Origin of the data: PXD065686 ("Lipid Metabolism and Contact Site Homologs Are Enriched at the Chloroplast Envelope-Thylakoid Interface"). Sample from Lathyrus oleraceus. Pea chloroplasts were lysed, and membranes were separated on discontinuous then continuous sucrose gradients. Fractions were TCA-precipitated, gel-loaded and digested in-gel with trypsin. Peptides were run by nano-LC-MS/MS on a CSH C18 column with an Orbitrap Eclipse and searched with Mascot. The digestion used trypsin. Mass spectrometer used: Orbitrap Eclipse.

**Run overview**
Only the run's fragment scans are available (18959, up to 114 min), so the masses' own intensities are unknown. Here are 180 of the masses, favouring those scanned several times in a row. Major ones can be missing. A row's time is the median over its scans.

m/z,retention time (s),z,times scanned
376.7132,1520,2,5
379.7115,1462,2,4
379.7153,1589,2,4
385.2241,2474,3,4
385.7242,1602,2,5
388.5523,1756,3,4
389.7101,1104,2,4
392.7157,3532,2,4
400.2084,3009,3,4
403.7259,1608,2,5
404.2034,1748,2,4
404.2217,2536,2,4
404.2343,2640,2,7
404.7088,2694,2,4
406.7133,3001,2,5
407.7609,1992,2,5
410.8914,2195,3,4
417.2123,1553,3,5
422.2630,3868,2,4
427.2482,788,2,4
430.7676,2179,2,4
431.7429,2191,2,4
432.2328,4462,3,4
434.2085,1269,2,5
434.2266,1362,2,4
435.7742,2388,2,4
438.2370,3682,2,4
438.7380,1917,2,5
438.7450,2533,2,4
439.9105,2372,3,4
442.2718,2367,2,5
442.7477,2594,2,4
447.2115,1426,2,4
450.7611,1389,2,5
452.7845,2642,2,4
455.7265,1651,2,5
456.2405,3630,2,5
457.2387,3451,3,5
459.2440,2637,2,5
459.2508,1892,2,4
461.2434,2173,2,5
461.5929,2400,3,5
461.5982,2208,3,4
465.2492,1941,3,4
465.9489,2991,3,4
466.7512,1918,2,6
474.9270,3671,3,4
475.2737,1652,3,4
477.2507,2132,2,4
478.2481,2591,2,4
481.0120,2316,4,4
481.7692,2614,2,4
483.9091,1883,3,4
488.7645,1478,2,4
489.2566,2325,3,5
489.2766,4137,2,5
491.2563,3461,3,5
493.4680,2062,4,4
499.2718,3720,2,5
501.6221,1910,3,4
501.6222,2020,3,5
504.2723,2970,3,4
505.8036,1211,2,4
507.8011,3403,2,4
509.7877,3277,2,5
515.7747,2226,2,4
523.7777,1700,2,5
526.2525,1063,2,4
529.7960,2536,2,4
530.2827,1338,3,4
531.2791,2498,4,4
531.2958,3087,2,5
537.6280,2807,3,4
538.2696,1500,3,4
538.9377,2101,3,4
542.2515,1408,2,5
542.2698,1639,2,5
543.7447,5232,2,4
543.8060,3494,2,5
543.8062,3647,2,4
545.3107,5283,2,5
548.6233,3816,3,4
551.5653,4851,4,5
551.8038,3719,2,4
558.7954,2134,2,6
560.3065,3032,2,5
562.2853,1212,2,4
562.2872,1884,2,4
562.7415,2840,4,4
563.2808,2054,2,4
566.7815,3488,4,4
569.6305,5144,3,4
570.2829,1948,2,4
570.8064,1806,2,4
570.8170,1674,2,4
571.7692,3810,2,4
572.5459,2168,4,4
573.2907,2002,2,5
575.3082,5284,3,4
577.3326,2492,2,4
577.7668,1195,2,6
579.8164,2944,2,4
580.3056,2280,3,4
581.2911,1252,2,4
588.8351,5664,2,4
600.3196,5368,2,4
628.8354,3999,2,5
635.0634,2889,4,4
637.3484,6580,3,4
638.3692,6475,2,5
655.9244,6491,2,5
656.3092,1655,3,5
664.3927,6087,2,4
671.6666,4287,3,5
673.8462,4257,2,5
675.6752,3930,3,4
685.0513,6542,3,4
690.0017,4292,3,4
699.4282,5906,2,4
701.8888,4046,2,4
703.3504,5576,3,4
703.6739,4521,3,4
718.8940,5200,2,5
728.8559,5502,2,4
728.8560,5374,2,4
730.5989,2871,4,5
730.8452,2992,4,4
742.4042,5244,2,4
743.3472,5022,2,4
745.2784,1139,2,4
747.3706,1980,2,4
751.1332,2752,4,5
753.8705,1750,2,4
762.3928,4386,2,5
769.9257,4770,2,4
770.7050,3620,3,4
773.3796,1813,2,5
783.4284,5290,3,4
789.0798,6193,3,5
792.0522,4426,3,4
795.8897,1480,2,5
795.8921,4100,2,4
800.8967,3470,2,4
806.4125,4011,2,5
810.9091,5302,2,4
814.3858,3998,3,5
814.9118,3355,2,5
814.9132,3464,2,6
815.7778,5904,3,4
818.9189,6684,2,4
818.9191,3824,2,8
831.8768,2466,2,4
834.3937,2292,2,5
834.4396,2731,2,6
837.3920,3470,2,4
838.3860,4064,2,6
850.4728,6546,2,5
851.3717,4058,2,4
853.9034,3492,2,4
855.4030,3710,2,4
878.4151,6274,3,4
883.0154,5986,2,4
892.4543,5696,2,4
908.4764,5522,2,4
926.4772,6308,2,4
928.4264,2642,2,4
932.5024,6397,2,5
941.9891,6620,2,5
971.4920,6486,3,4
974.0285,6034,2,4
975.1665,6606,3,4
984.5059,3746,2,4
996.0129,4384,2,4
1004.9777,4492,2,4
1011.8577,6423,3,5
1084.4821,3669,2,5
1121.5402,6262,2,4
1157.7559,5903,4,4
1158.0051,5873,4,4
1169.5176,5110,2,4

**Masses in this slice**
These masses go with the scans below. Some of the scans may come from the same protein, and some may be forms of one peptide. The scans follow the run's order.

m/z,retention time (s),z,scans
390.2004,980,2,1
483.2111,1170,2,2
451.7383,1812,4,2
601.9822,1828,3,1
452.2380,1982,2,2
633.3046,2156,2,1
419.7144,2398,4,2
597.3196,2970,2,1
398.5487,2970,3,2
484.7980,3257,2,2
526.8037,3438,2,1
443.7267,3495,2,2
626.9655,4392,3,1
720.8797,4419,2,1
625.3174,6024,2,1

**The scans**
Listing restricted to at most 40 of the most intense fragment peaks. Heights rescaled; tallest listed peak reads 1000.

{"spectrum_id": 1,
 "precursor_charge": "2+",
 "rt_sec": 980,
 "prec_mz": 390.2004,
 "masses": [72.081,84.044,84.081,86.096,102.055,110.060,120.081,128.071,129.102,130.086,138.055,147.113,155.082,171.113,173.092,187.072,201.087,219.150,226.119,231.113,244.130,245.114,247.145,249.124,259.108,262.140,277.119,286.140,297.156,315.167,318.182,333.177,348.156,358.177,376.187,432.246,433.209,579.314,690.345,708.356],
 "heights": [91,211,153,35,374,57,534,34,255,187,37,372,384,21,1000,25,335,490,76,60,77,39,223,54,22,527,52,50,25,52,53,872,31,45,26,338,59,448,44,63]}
Explained peaks: 147.113 [y1+], 262.140 [y2+], 333.177 [y3+], 432.246 [y4+], 579.314 [y5+], 708.356 [y6+], 201.087 [b2+], 348.156 [b3+], 129.102 [y1-H2O+], 130.086 [y1-NH3+], 244.130 [y2-H2O+], 245.114 [y2-NH3+], 315.167 [y3-H2O+], 690.345 [y6-H2O+], 173.092 [a2+], 171.113 [internal VA], 187.072 [internal AD], 219.150 [internal FV-CO], 247.145 [internal FV], 249.124 [internal EF-CO], 259.108 [internal EF-H2O], 277.119 [internal EF], 286.140 [internal VAD], 318.182 [internal FVA], 358.177 [internal EFV-H2O], 376.187 [internal EFV], 433.209 [internal FVAD], 72.081 [immonium V], 84.044 [immonium E-H2O], 84.081 [immonium K-NH3], 102.055 [immonium E], 120.081 [immonium F]
Proposed peptide: AEFVADK
P(correct): 0.99
Source protein: GYF domain-containing protein (KIW84_076767, A0A9D4VXE0)

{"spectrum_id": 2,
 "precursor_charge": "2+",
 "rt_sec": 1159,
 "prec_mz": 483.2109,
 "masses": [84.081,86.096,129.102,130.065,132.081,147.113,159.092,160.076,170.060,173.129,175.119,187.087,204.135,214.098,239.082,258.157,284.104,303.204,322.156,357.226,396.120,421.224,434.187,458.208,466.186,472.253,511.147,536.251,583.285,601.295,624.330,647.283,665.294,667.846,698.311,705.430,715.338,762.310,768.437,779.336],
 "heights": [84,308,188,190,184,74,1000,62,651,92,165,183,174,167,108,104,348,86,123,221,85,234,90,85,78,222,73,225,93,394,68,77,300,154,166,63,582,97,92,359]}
Explained peaks: 175.119 [y1+], 322.156 [y2+], 421.224 [y3+], 536.251 [y4+], 665.294 [y5+], 779.336 [y6+], 258.157 [y2-CH4SO+], 357.226 [y3-CH4SO+], 472.253 [y4-CH4SO+], 601.295 [y5-CH4SO+], 647.283 [y5-H2O+], 715.338 [y6-CH4SO+], 762.310 [y6-NH3+], 284.104 [b2-NH3+], 159.092 [immonium W]
Proposed peptide: WNEDVM[Oxidation]R
P(correct): 0.99
Source protein: GYF domain-containing protein (KIW84_076767, A0A9D4VXE0)

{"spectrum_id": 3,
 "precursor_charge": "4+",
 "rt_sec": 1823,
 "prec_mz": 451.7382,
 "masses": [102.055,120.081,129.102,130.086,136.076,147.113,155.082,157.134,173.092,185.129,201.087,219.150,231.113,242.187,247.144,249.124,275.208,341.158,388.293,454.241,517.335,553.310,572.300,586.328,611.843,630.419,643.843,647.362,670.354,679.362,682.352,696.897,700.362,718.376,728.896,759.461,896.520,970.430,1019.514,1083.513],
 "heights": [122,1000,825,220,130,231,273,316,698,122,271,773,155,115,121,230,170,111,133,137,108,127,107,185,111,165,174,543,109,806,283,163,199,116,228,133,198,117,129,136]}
Explained peaks: 147.113 [y1+], 275.208 [y2+], 388.293 [y3+], 517.335 [y4+], 630.419 [y5+], 759.461 [y6+], 896.520 [y7+], 586.328 [y9++], 643.843 [y10++], 679.362 [y11++], 728.896 [y12++], 201.087 [b2+], 129.102 [y1-H2O+], 130.086 [y1-NH3+], 611.843 [y10-CH4SO++], 647.362 [y11-CH4SO++], 670.354 [y11-H2O++], 696.897 [y12-CH4SO++], 173.092 [a2+], 219.150 [internal FV-CO], 242.187 [internal LK], 247.144 [internal FV], 102.055 [immonium E], 120.081 [immonium F]
Proposed peptide: AEFVADKM[Oxidation]HEIELKK
P(correct): 0.99
Source protein: GYF domain-containing protein (KIW84_076767, A0A9D4VXE0)

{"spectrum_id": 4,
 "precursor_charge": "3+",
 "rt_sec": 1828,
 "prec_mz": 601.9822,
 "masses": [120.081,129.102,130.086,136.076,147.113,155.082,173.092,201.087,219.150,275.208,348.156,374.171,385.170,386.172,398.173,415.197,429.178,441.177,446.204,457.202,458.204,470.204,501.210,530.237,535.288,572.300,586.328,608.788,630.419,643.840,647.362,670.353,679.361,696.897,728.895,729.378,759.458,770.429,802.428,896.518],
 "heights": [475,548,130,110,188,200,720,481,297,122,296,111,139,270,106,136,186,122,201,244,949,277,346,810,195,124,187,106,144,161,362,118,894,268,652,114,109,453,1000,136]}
The same neutral mass as scan 3, in a different charge state and at about the same time. The peaks in common include that scan's y2+, y5+, y6+, y7+, y9++, y10++, y11++ and y12++.
Explained peaks: 147.113 [y1+], 275.208 [y2+], 630.419 [y5+], 759.458 [y6+], 896.518 [y7+], 586.328 [y9++], 643.840 [y10++], 679.361 [y11++], 728.895 [y12++], 802.428 [y13++], 535.288 [y13+++], 201.087 [b2+], 348.156 [b3+], 129.102 [y1-H2O+], 130.086 [y1-NH3+], 647.362 [y11-CH4SO++], 670.353 [y11-H2O++], 696.897 [y12-CH4SO++], 770.429 [y13-CH4SO++], 446.204 [b8-NH3++], 173.092 [a2+], 120.081 [immonium F]
Proposed peptide: AEFVADKM[Oxidation]HEIELKK
P(correct): 0.99
Source protein: GYF domain-containing protein (KIW84_076767, A0A9D4VXE0)

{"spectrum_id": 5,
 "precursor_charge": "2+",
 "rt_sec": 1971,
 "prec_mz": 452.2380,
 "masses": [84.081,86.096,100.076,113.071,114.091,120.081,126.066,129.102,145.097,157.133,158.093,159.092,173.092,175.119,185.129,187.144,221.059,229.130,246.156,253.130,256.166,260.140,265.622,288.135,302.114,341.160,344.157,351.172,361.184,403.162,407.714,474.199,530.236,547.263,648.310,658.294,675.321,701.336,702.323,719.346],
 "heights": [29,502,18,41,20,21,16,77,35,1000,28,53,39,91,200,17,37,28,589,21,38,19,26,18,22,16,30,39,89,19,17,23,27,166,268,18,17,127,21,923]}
Explained peaks: 175.119 [y1+], 246.156 [y2+], 361.184 [y3+], 547.263 [y4+], 648.310 [y5+], 719.346 [y6+], 185.129 [b2+], 256.166 [b3+], 158.093 [y1-NH3+], 229.130 [y2-NH3+], 344.157 [y3-NH3+], 530.236 [y4-NH3+], 265.622 [y4-NH3++], 701.336 [y6-H2O+], 702.323 [y6-NH3+], 351.172 [y6-H2O++], 407.714 [y7-H2O++], 157.133 [a2+], 145.097 [internal AT-CO], 173.092 [internal AT], 260.140 [internal TW-CO], 288.135 [internal TW], 302.114 [internal WD], 403.162 [internal TWD], 474.199 [internal ATWD], 86.096 [immonium L/I], 159.092 [immonium W]
Proposed peptide: AIATWDAR
P(correct): 0.99
Source protein: GYF domain-containing protein (KIW84_076767, A0A9D4VXE0)

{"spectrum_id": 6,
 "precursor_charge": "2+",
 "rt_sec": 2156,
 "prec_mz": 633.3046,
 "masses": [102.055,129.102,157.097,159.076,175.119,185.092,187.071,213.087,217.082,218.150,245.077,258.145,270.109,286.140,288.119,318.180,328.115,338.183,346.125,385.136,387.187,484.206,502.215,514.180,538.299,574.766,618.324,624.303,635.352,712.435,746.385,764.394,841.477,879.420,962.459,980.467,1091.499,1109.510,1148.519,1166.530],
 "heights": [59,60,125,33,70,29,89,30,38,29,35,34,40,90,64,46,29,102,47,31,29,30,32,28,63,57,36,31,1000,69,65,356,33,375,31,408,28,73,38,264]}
Explained peaks: 175.119 [y1+], 338.183 [y2+], 538.299 [y4+], 635.352 [y5+], 318.180 [y5++], 764.394 [y6+], 879.420 [y7+], 980.467 [y8+], 1109.510 [y9+], 1166.530 [y10+], 157.097 [b2+], 286.140 [b3+], 387.187 [b4+], 502.215 [b5+], 1091.499 [b10+], 618.324 [y5-NH3+], 746.385 [y6-H2O+], 962.459 [y8-H2O+], 1148.519 [y10-H2O+], 574.766 [y10-H2O++], 484.206 [b5-H2O+], 129.102 [a2+], 258.145 [a3+], 624.303 [precursor-H2O++], 159.076 [internal GE-CO], 185.092 [internal PS], 187.071 [internal GE], 217.082 [internal TD], 245.077 [internal DE], 270.109 [internal GET-H2O], 288.119 [internal GET], 328.115 [internal ETD-H2O], 346.125 [internal ETD], 102.055 [immonium E]
Proposed peptide: VGETDEPSIYR
P(correct): 0.99
Source protein: Dolichyl-diphosphooligosaccharide--protein glycosyltransferase 48 kDa subunit (KIW84_074332, A0A9D4VS27)

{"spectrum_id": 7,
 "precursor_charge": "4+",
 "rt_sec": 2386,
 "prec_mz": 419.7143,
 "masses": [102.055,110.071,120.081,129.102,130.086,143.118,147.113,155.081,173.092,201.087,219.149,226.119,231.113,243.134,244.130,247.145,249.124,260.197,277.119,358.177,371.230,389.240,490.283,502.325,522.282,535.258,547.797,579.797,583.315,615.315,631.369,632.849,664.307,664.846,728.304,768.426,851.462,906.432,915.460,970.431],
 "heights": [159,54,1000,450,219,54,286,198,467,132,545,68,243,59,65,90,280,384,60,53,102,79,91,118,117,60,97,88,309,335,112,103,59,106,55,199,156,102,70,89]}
Compared with scan 3, the neutral mass is about 128.10 Da lighter. The peaks in common include that scan's b2+ and y1+. Shifted by that mass: that scan's y3+ to 260.197 (y2+ here), y4+ to 389.240 (y3+ here), y5+ to 502.325 (y4+ here), y6+ to 631.369 (y5+ here), y7+ to 768.426 (y6+ here).
Explained peaks: 147.113 [y1+], 260.197 [y2+], 389.240 [y3+], 502.325 [y4+], 631.369 [y5+], 768.426 [y6+], 915.460 [y7+], 522.282 [y8++], 579.797 [y9++], 615.315 [y10++], 664.846 [y11++], 201.087 [b2+], 129.102 [y1-H2O+], 130.086 [y1-NH3+], 371.230 [y3-H2O+], 851.462 [y7-CH4SO+], 490.283 [y8-CH4SO++], 547.797 [y9-CH4SO++], 583.315 [y10-CH4SO++], 632.849 [y11-CH4SO++], 173.092 [a2+], 219.149 [internal FV-CO], 243.134 [internal EI], 244.130 [internal DK], 247.145 [internal FV], 249.124 [internal EF-CO], 277.119 [internal EF], 102.055 [immonium E], 110.071 [immonium H], 120.081 [immonium F]
Proposed peptide: AEFVADKM[Oxidation]HEIELK
P(correct): 0.99
Source protein: GYF domain-containing protein (KIW84_076767, A0A9D4VXE0)

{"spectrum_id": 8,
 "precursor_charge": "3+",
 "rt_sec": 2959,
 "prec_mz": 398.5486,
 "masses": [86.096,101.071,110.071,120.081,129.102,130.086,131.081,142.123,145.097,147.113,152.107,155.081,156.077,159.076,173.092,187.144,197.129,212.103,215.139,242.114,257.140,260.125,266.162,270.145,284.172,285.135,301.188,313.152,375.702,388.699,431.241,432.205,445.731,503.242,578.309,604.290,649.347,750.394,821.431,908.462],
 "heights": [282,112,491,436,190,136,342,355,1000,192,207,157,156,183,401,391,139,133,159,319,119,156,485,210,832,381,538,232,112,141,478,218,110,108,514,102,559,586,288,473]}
Explained peaks: 147.113 [y1+], 284.172 [y2+], 431.241 [y3+], 578.309 [y4+], 649.347 [y5+], 750.394 [y6+], 375.702 [y6++], 821.431 [y7+], 908.462 [y8+], 215.139 [b2+], 129.102 [y1-H2O+], 130.086 [y1-NH3+], 266.162 [y2-H2O+], 445.731 [y8-H2O++], 197.129 [b2-H2O+], 187.144 [a2+], 131.081 [internal AS-CO], 145.097 [internal TA-CO], 155.081 [internal TA-H2O], 159.076 [internal AS], 173.092 [internal TA], 242.114 [internal TAS-H2O], 257.140 [internal FH-CO], 260.125 [internal TAS], 285.135 [internal FH], 432.205 [internal FFH], 503.242 [internal AFFH], 86.096 [immonium L/I], 110.071 [immonium H], 120.081 [immonium F]
Proposed peptide: LTASATAFFHK
P(correct): 0.99
Source protein: GYF domain-containing protein (KIW84_076767, A0A9D4VXE0)

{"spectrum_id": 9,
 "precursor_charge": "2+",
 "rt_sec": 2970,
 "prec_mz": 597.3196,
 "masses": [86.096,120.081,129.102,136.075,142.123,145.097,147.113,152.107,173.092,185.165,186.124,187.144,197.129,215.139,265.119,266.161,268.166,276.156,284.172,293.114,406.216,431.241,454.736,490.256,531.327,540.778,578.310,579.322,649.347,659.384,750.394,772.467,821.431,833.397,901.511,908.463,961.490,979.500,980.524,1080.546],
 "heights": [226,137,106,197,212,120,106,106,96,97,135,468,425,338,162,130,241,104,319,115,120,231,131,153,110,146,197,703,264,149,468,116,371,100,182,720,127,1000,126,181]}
The same neutral mass as scan 8, in a different charge state and at about the same time. Shared peaks include that scan's y1+, y2+, y3+, y4+, y5+, y6+, y7+ and y8+.
Explained peaks: 147.113 [y1+], 284.172 [y2+], 431.241 [y3+], 578.310 [y4+], 649.347 [y5+], 750.394 [y6+], 821.431 [y7+], 908.463 [y8+], 454.736 [y8++], 979.500 [y9+], 490.256 [y9++], 1080.546 [y10+], 540.778 [y10++], 215.139 [b2+], 129.102 [y1-H2O+], 266.161 [y2-H2O+], 961.490 [y9-H2O+], 197.129 [b2-H2O+], 268.166 [b3-H2O+], 187.144 [a2+], 145.097 [internal TA-CO], 173.092 [internal TA], 86.096 [immonium L/I], 120.081 [immonium F]
Proposed peptide: LTASATAFFHK
P(correct): 0.99
Source protein: GYF domain-containing protein (KIW84_076767, A0A9D4VXE0)

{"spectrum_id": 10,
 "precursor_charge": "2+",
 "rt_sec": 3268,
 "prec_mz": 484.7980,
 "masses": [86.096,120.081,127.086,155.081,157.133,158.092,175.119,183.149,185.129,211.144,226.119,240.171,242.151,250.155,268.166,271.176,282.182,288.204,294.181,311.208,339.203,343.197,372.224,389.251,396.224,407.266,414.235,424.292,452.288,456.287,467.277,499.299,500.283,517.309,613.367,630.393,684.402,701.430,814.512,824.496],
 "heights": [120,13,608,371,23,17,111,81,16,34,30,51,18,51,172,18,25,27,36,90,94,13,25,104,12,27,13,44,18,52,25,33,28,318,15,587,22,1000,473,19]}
Explained peaks: 175.119 [y1+], 288.204 [y2+], 389.251 [y3+], 517.309 [y4+], 630.393 [y5+], 701.430 [y6+], 814.512 [y7+], 456.287 [y8++], 155.081 [b2+], 268.166 [b3+], 339.203 [b4+], 452.288 [b5+], 158.092 [y1-NH3+], 271.176 [y2-NH3+], 372.224 [y3-NH3+], 499.299 [y4-H2O+], 500.283 [y4-NH3+], 613.367 [y5-NH3+], 684.402 [y6-NH3+], 250.155 [b3-H2O+], 127.086 [a2+], 240.171 [a3+], 311.208 [a4+], 424.292 [a5+], 157.133 [internal LA-CO], 183.149 [internal PL-CO], 185.129 [internal LA], 211.144 [internal PL], 242.151 [internal LQ], 282.182 [internal PLA], 343.197 [internal LQT], 414.235 [internal ALQT], 86.096 [immonium L/I]
Proposed peptide: GPLALQTLR
P(correct): 0.99
Source protein: GYF domain-containing protein (KIW84_076767, A0A9D4VXE0)

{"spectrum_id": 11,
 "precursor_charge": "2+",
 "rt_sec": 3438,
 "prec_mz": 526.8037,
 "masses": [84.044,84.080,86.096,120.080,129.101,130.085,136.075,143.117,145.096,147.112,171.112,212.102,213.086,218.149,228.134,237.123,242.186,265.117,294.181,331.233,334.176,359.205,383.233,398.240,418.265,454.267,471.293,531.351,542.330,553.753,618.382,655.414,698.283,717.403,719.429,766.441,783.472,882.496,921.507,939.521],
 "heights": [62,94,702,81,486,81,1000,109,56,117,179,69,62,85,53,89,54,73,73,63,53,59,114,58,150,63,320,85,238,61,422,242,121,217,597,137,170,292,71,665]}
Explained peaks: 147.112 [y1+], 218.149 [y2+], 331.233 [y3+], 418.265 [y4+], 531.351 [y5+], 618.382 [y6+], 719.429 [y7+], 882.496 [y8+], 939.521 [y9+], 171.112 [b2+], 334.176 [b3+], 129.101 [y1-H2O+], 130.085 [y1-NH3+], 921.507 [y9-H2O+], 143.117 [a2+], 237.123 [internal YT-CO], 265.117 [internal YT], 84.080 [immonium K-NH3], 86.096 [immonium L/I], 136.075 [immonium Y]
Proposed peptide: LGYTSLSLAK
P(correct): 0.99
Source protein: Dolichyl-diphosphooligosaccharide--protein glycosyltransferase 48 kDa subunit (KIW84_074332, A0A9D4VS27)
Probable second peptide in the scan: IGVQLAPNIK [z=2] - 398.240 [b4+], 471.293 [y4+], 542.330 [y5+], 655.414 [y6+], 783.472 [y7+]

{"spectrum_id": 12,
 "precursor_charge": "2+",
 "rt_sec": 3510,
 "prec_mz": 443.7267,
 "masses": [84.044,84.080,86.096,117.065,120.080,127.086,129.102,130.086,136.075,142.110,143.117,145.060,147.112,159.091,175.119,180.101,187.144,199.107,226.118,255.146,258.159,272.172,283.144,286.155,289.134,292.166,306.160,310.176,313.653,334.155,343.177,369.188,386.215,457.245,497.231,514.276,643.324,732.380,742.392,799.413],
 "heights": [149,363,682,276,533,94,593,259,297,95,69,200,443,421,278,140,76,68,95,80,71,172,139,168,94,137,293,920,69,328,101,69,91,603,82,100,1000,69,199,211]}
Explained peaks: 147.112 [y1+], 310.176 [y2+], 457.245 [y3+], 643.324 [y4+], 742.392 [y5+], 799.413 [y6+], 145.060 [b2+], 129.102 [y1-H2O+], 130.086 [y1-NH3+], 292.166 [y2-H2O+], 313.653 [y4-NH3++], 226.118 [b3-H2O+], 117.065 [a2+], 258.159 [internal VW-CO], 286.155 [internal VW], 306.160 [internal WF-CO], 334.155 [internal WF], 343.177 [internal GVW], 84.080 [immonium K-NH3], 120.080 [immonium F], 136.075 [immonium Y], 159.091 [immonium W]
Proposed peptide: SGVWFYK
P(correct): 0.99
Source protein: GYF domain-containing protein (KIW84_076767, A0A9D4VXE0)

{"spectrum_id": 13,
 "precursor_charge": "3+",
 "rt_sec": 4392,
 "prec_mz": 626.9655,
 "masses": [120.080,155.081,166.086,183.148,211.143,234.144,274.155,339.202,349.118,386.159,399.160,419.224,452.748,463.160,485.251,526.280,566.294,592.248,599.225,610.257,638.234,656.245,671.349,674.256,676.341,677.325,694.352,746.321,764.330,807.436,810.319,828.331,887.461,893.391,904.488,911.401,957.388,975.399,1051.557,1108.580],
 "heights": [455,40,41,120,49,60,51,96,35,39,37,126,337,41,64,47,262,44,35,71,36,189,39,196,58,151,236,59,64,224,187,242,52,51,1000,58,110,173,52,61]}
Explained peaks: 234.144 [y2+], 419.224 [y4+], 566.294 [y5+], 694.352 [y6+], 807.436 [y7+], 904.488 [y8+], 452.748 [y8++], 1051.557 [y9+], 526.280 [y9++], 1108.580 [y10+], 349.118 [b4+], 463.160 [b6+], 674.256 [b9+], 828.331 [b11+], 975.399 [b12+], 676.341 [y6-H2O+], 677.325 [y6-NH3+], 887.461 [y8-NH3+], 399.160 [b6-CH4SO+], 599.225 [b8-H2O+], 610.257 [b9-CH4SO+], 656.245 [b9-H2O+], 764.330 [b11-CH4SO+], 810.319 [b11-H2O+], 911.401 [b12-CH4SO+], 957.388 [b12-H2O+], 155.081 [internal GP], 183.148 [internal PL-CO], 211.143 [internal PL], 339.202 [internal PLQ], 671.349 [internal PLQFGQ], 120.080 [immonium F]
Proposed peptide: SGGM[Oxidation]GGPGGPGFPLQFGQSK
P(correct): 0.99
Source protein: ATP-dependent zinc metalloprotease FTSH 2 (KIW84_072256, A0A9D4ZU44)

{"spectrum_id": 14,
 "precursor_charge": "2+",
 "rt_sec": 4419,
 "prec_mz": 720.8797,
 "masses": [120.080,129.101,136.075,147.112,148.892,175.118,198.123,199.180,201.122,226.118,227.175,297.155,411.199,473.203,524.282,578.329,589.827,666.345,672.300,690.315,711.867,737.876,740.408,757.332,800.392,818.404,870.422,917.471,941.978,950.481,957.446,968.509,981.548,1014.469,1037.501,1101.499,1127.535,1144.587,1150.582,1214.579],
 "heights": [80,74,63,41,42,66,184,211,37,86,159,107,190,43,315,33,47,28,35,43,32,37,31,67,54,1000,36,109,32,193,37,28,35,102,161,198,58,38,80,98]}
Explained peaks: 175.118 [y1+], 757.332 [y6+], 870.422 [y7+], 957.446 [y8+], 1014.469 [y9+], 1101.499 [y10+], 1214.579 [y11+], 227.175 [b2+], 1037.501 [y10-CH4SO+], 1150.582 [y11-CH4SO+], 199.180 [a2+], 711.867 [precursor-H2O++], 120.080 [immonium F]
Proposed peptide: ILISGSLSM[Oxidation]FSNR
P(correct): 0.99
Source protein: Dolichyl-diphosphooligosaccharide--protein glycosyltransferase 48 kDa subunit (KIW84_074332, A0A9D4VS27)

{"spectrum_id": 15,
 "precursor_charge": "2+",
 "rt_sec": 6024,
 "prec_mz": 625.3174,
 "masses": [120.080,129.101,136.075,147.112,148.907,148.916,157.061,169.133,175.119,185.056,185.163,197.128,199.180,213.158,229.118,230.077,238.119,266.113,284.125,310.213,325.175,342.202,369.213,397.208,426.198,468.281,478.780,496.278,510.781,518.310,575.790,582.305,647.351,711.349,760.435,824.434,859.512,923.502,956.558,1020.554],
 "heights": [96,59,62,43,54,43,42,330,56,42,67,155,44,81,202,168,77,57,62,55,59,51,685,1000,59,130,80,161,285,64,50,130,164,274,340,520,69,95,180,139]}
Explained peaks: 175.119 [y1+], 582.305 [y4+], 711.349 [y5+], 824.434 [y6+], 923.502 [y7+], 1020.554 [y8+], 510.781 [y8++], 230.077 [b2+], 426.198 [b4+], 518.310 [y4-CH4SO+], 647.351 [y5-CH4SO+], 760.435 [y6-CH4SO+], 956.558 [y8-CH4SO+], 478.780 [y8-CH4SO++], 310.213 [internal PVI], 342.202 [internal VIE], 120.080 [immonium F]
Proposed peptide: NN[Deamidated]PVIEFLM[Oxidation]R
P(correct): 0.55
Close rivals: N[Deamidated]NPVIEFLM[Oxidation]R, 0.45
Source protein: GYF domain-containing protein (KIW84_076767, A0A9D4VXE0)

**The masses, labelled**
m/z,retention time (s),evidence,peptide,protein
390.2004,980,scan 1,AEFVADK,GYF domain-containing protein (A0A9D4VXE0)
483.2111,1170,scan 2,WNEDVM[Oxidation]R,GYF domain-containing protein (A0A9D4VXE0)
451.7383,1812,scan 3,AEFVADKM[Oxidation]HEIELKK,GYF domain-containing protein (A0A9D4VXE0)
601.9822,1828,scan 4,AEFVADKM[Oxidation]HEIELKK,GYF domain-containing protein (A0A9D4VXE0)
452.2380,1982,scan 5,AIATWDAR,GYF domain-containing protein (A0A9D4VXE0)
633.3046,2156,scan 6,VGETDEPSIYR,Dolichyl-diphosphooligosaccharide--protein glycosyltransferase 48 kDa subunit (A0A9D4VS27)
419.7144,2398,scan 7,AEFVADKM[Oxidation]HEIELK,GYF domain-containing protein (A0A9D4VXE0)
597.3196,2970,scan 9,LTASATAFFHK,GYF domain-containing protein (A0A9D4VXE0)
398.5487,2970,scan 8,LTASATAFFHK,GYF domain-containing protein (A0A9D4VXE0)
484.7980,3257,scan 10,GPLALQTLR,GYF domain-containing protein (A0A9D4VXE0)
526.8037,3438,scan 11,LGYTSLSLAK,Dolichyl-diphosphooligosaccharide--protein glycosyltransferase 48 kDa subunit (A0A9D4VS27)
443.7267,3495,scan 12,SGVWFYK,GYF domain-containing protein (A0A9D4VXE0)
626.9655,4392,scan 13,SGGM[Oxidation]GGPGGPGFPLQFGQSK,ATP-dependent zinc metalloprotease FTSH 2 (A0A9D4ZU44)
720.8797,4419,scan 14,ILISGSLSM[Oxidation]FSNR,Dolichyl-diphosphooligosaccharide--protein glycosyltransferase 48 kDa subunit (A0A9D4VS27)
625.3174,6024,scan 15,NN[Deamidated]PVIEFLM[Oxidation]R (site uncertain),GYF domain-containing protein (A0A9D4VXE0)

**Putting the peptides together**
- Scans 1, 2, 3, 4, 5, 7, 8, 9, 10, 12 and 15: 9 peptides of GYF domain-containing protein (KIW84_076767, A0A9D4VXE0). These scans cover residues 158-182, 270-276, 284-292, 326-344 and 475-481 of its 544 residues.
- Scans 6, 11 and 14: 3 peptides of Dolichyl-diphosphooligosaccharide--protein glycosyltransferase 48 kDa subunit (KIW84_074332, A0A9D4VS27). These scans cover residues 238-250, 298-308 and 380-389 of its 433 residues.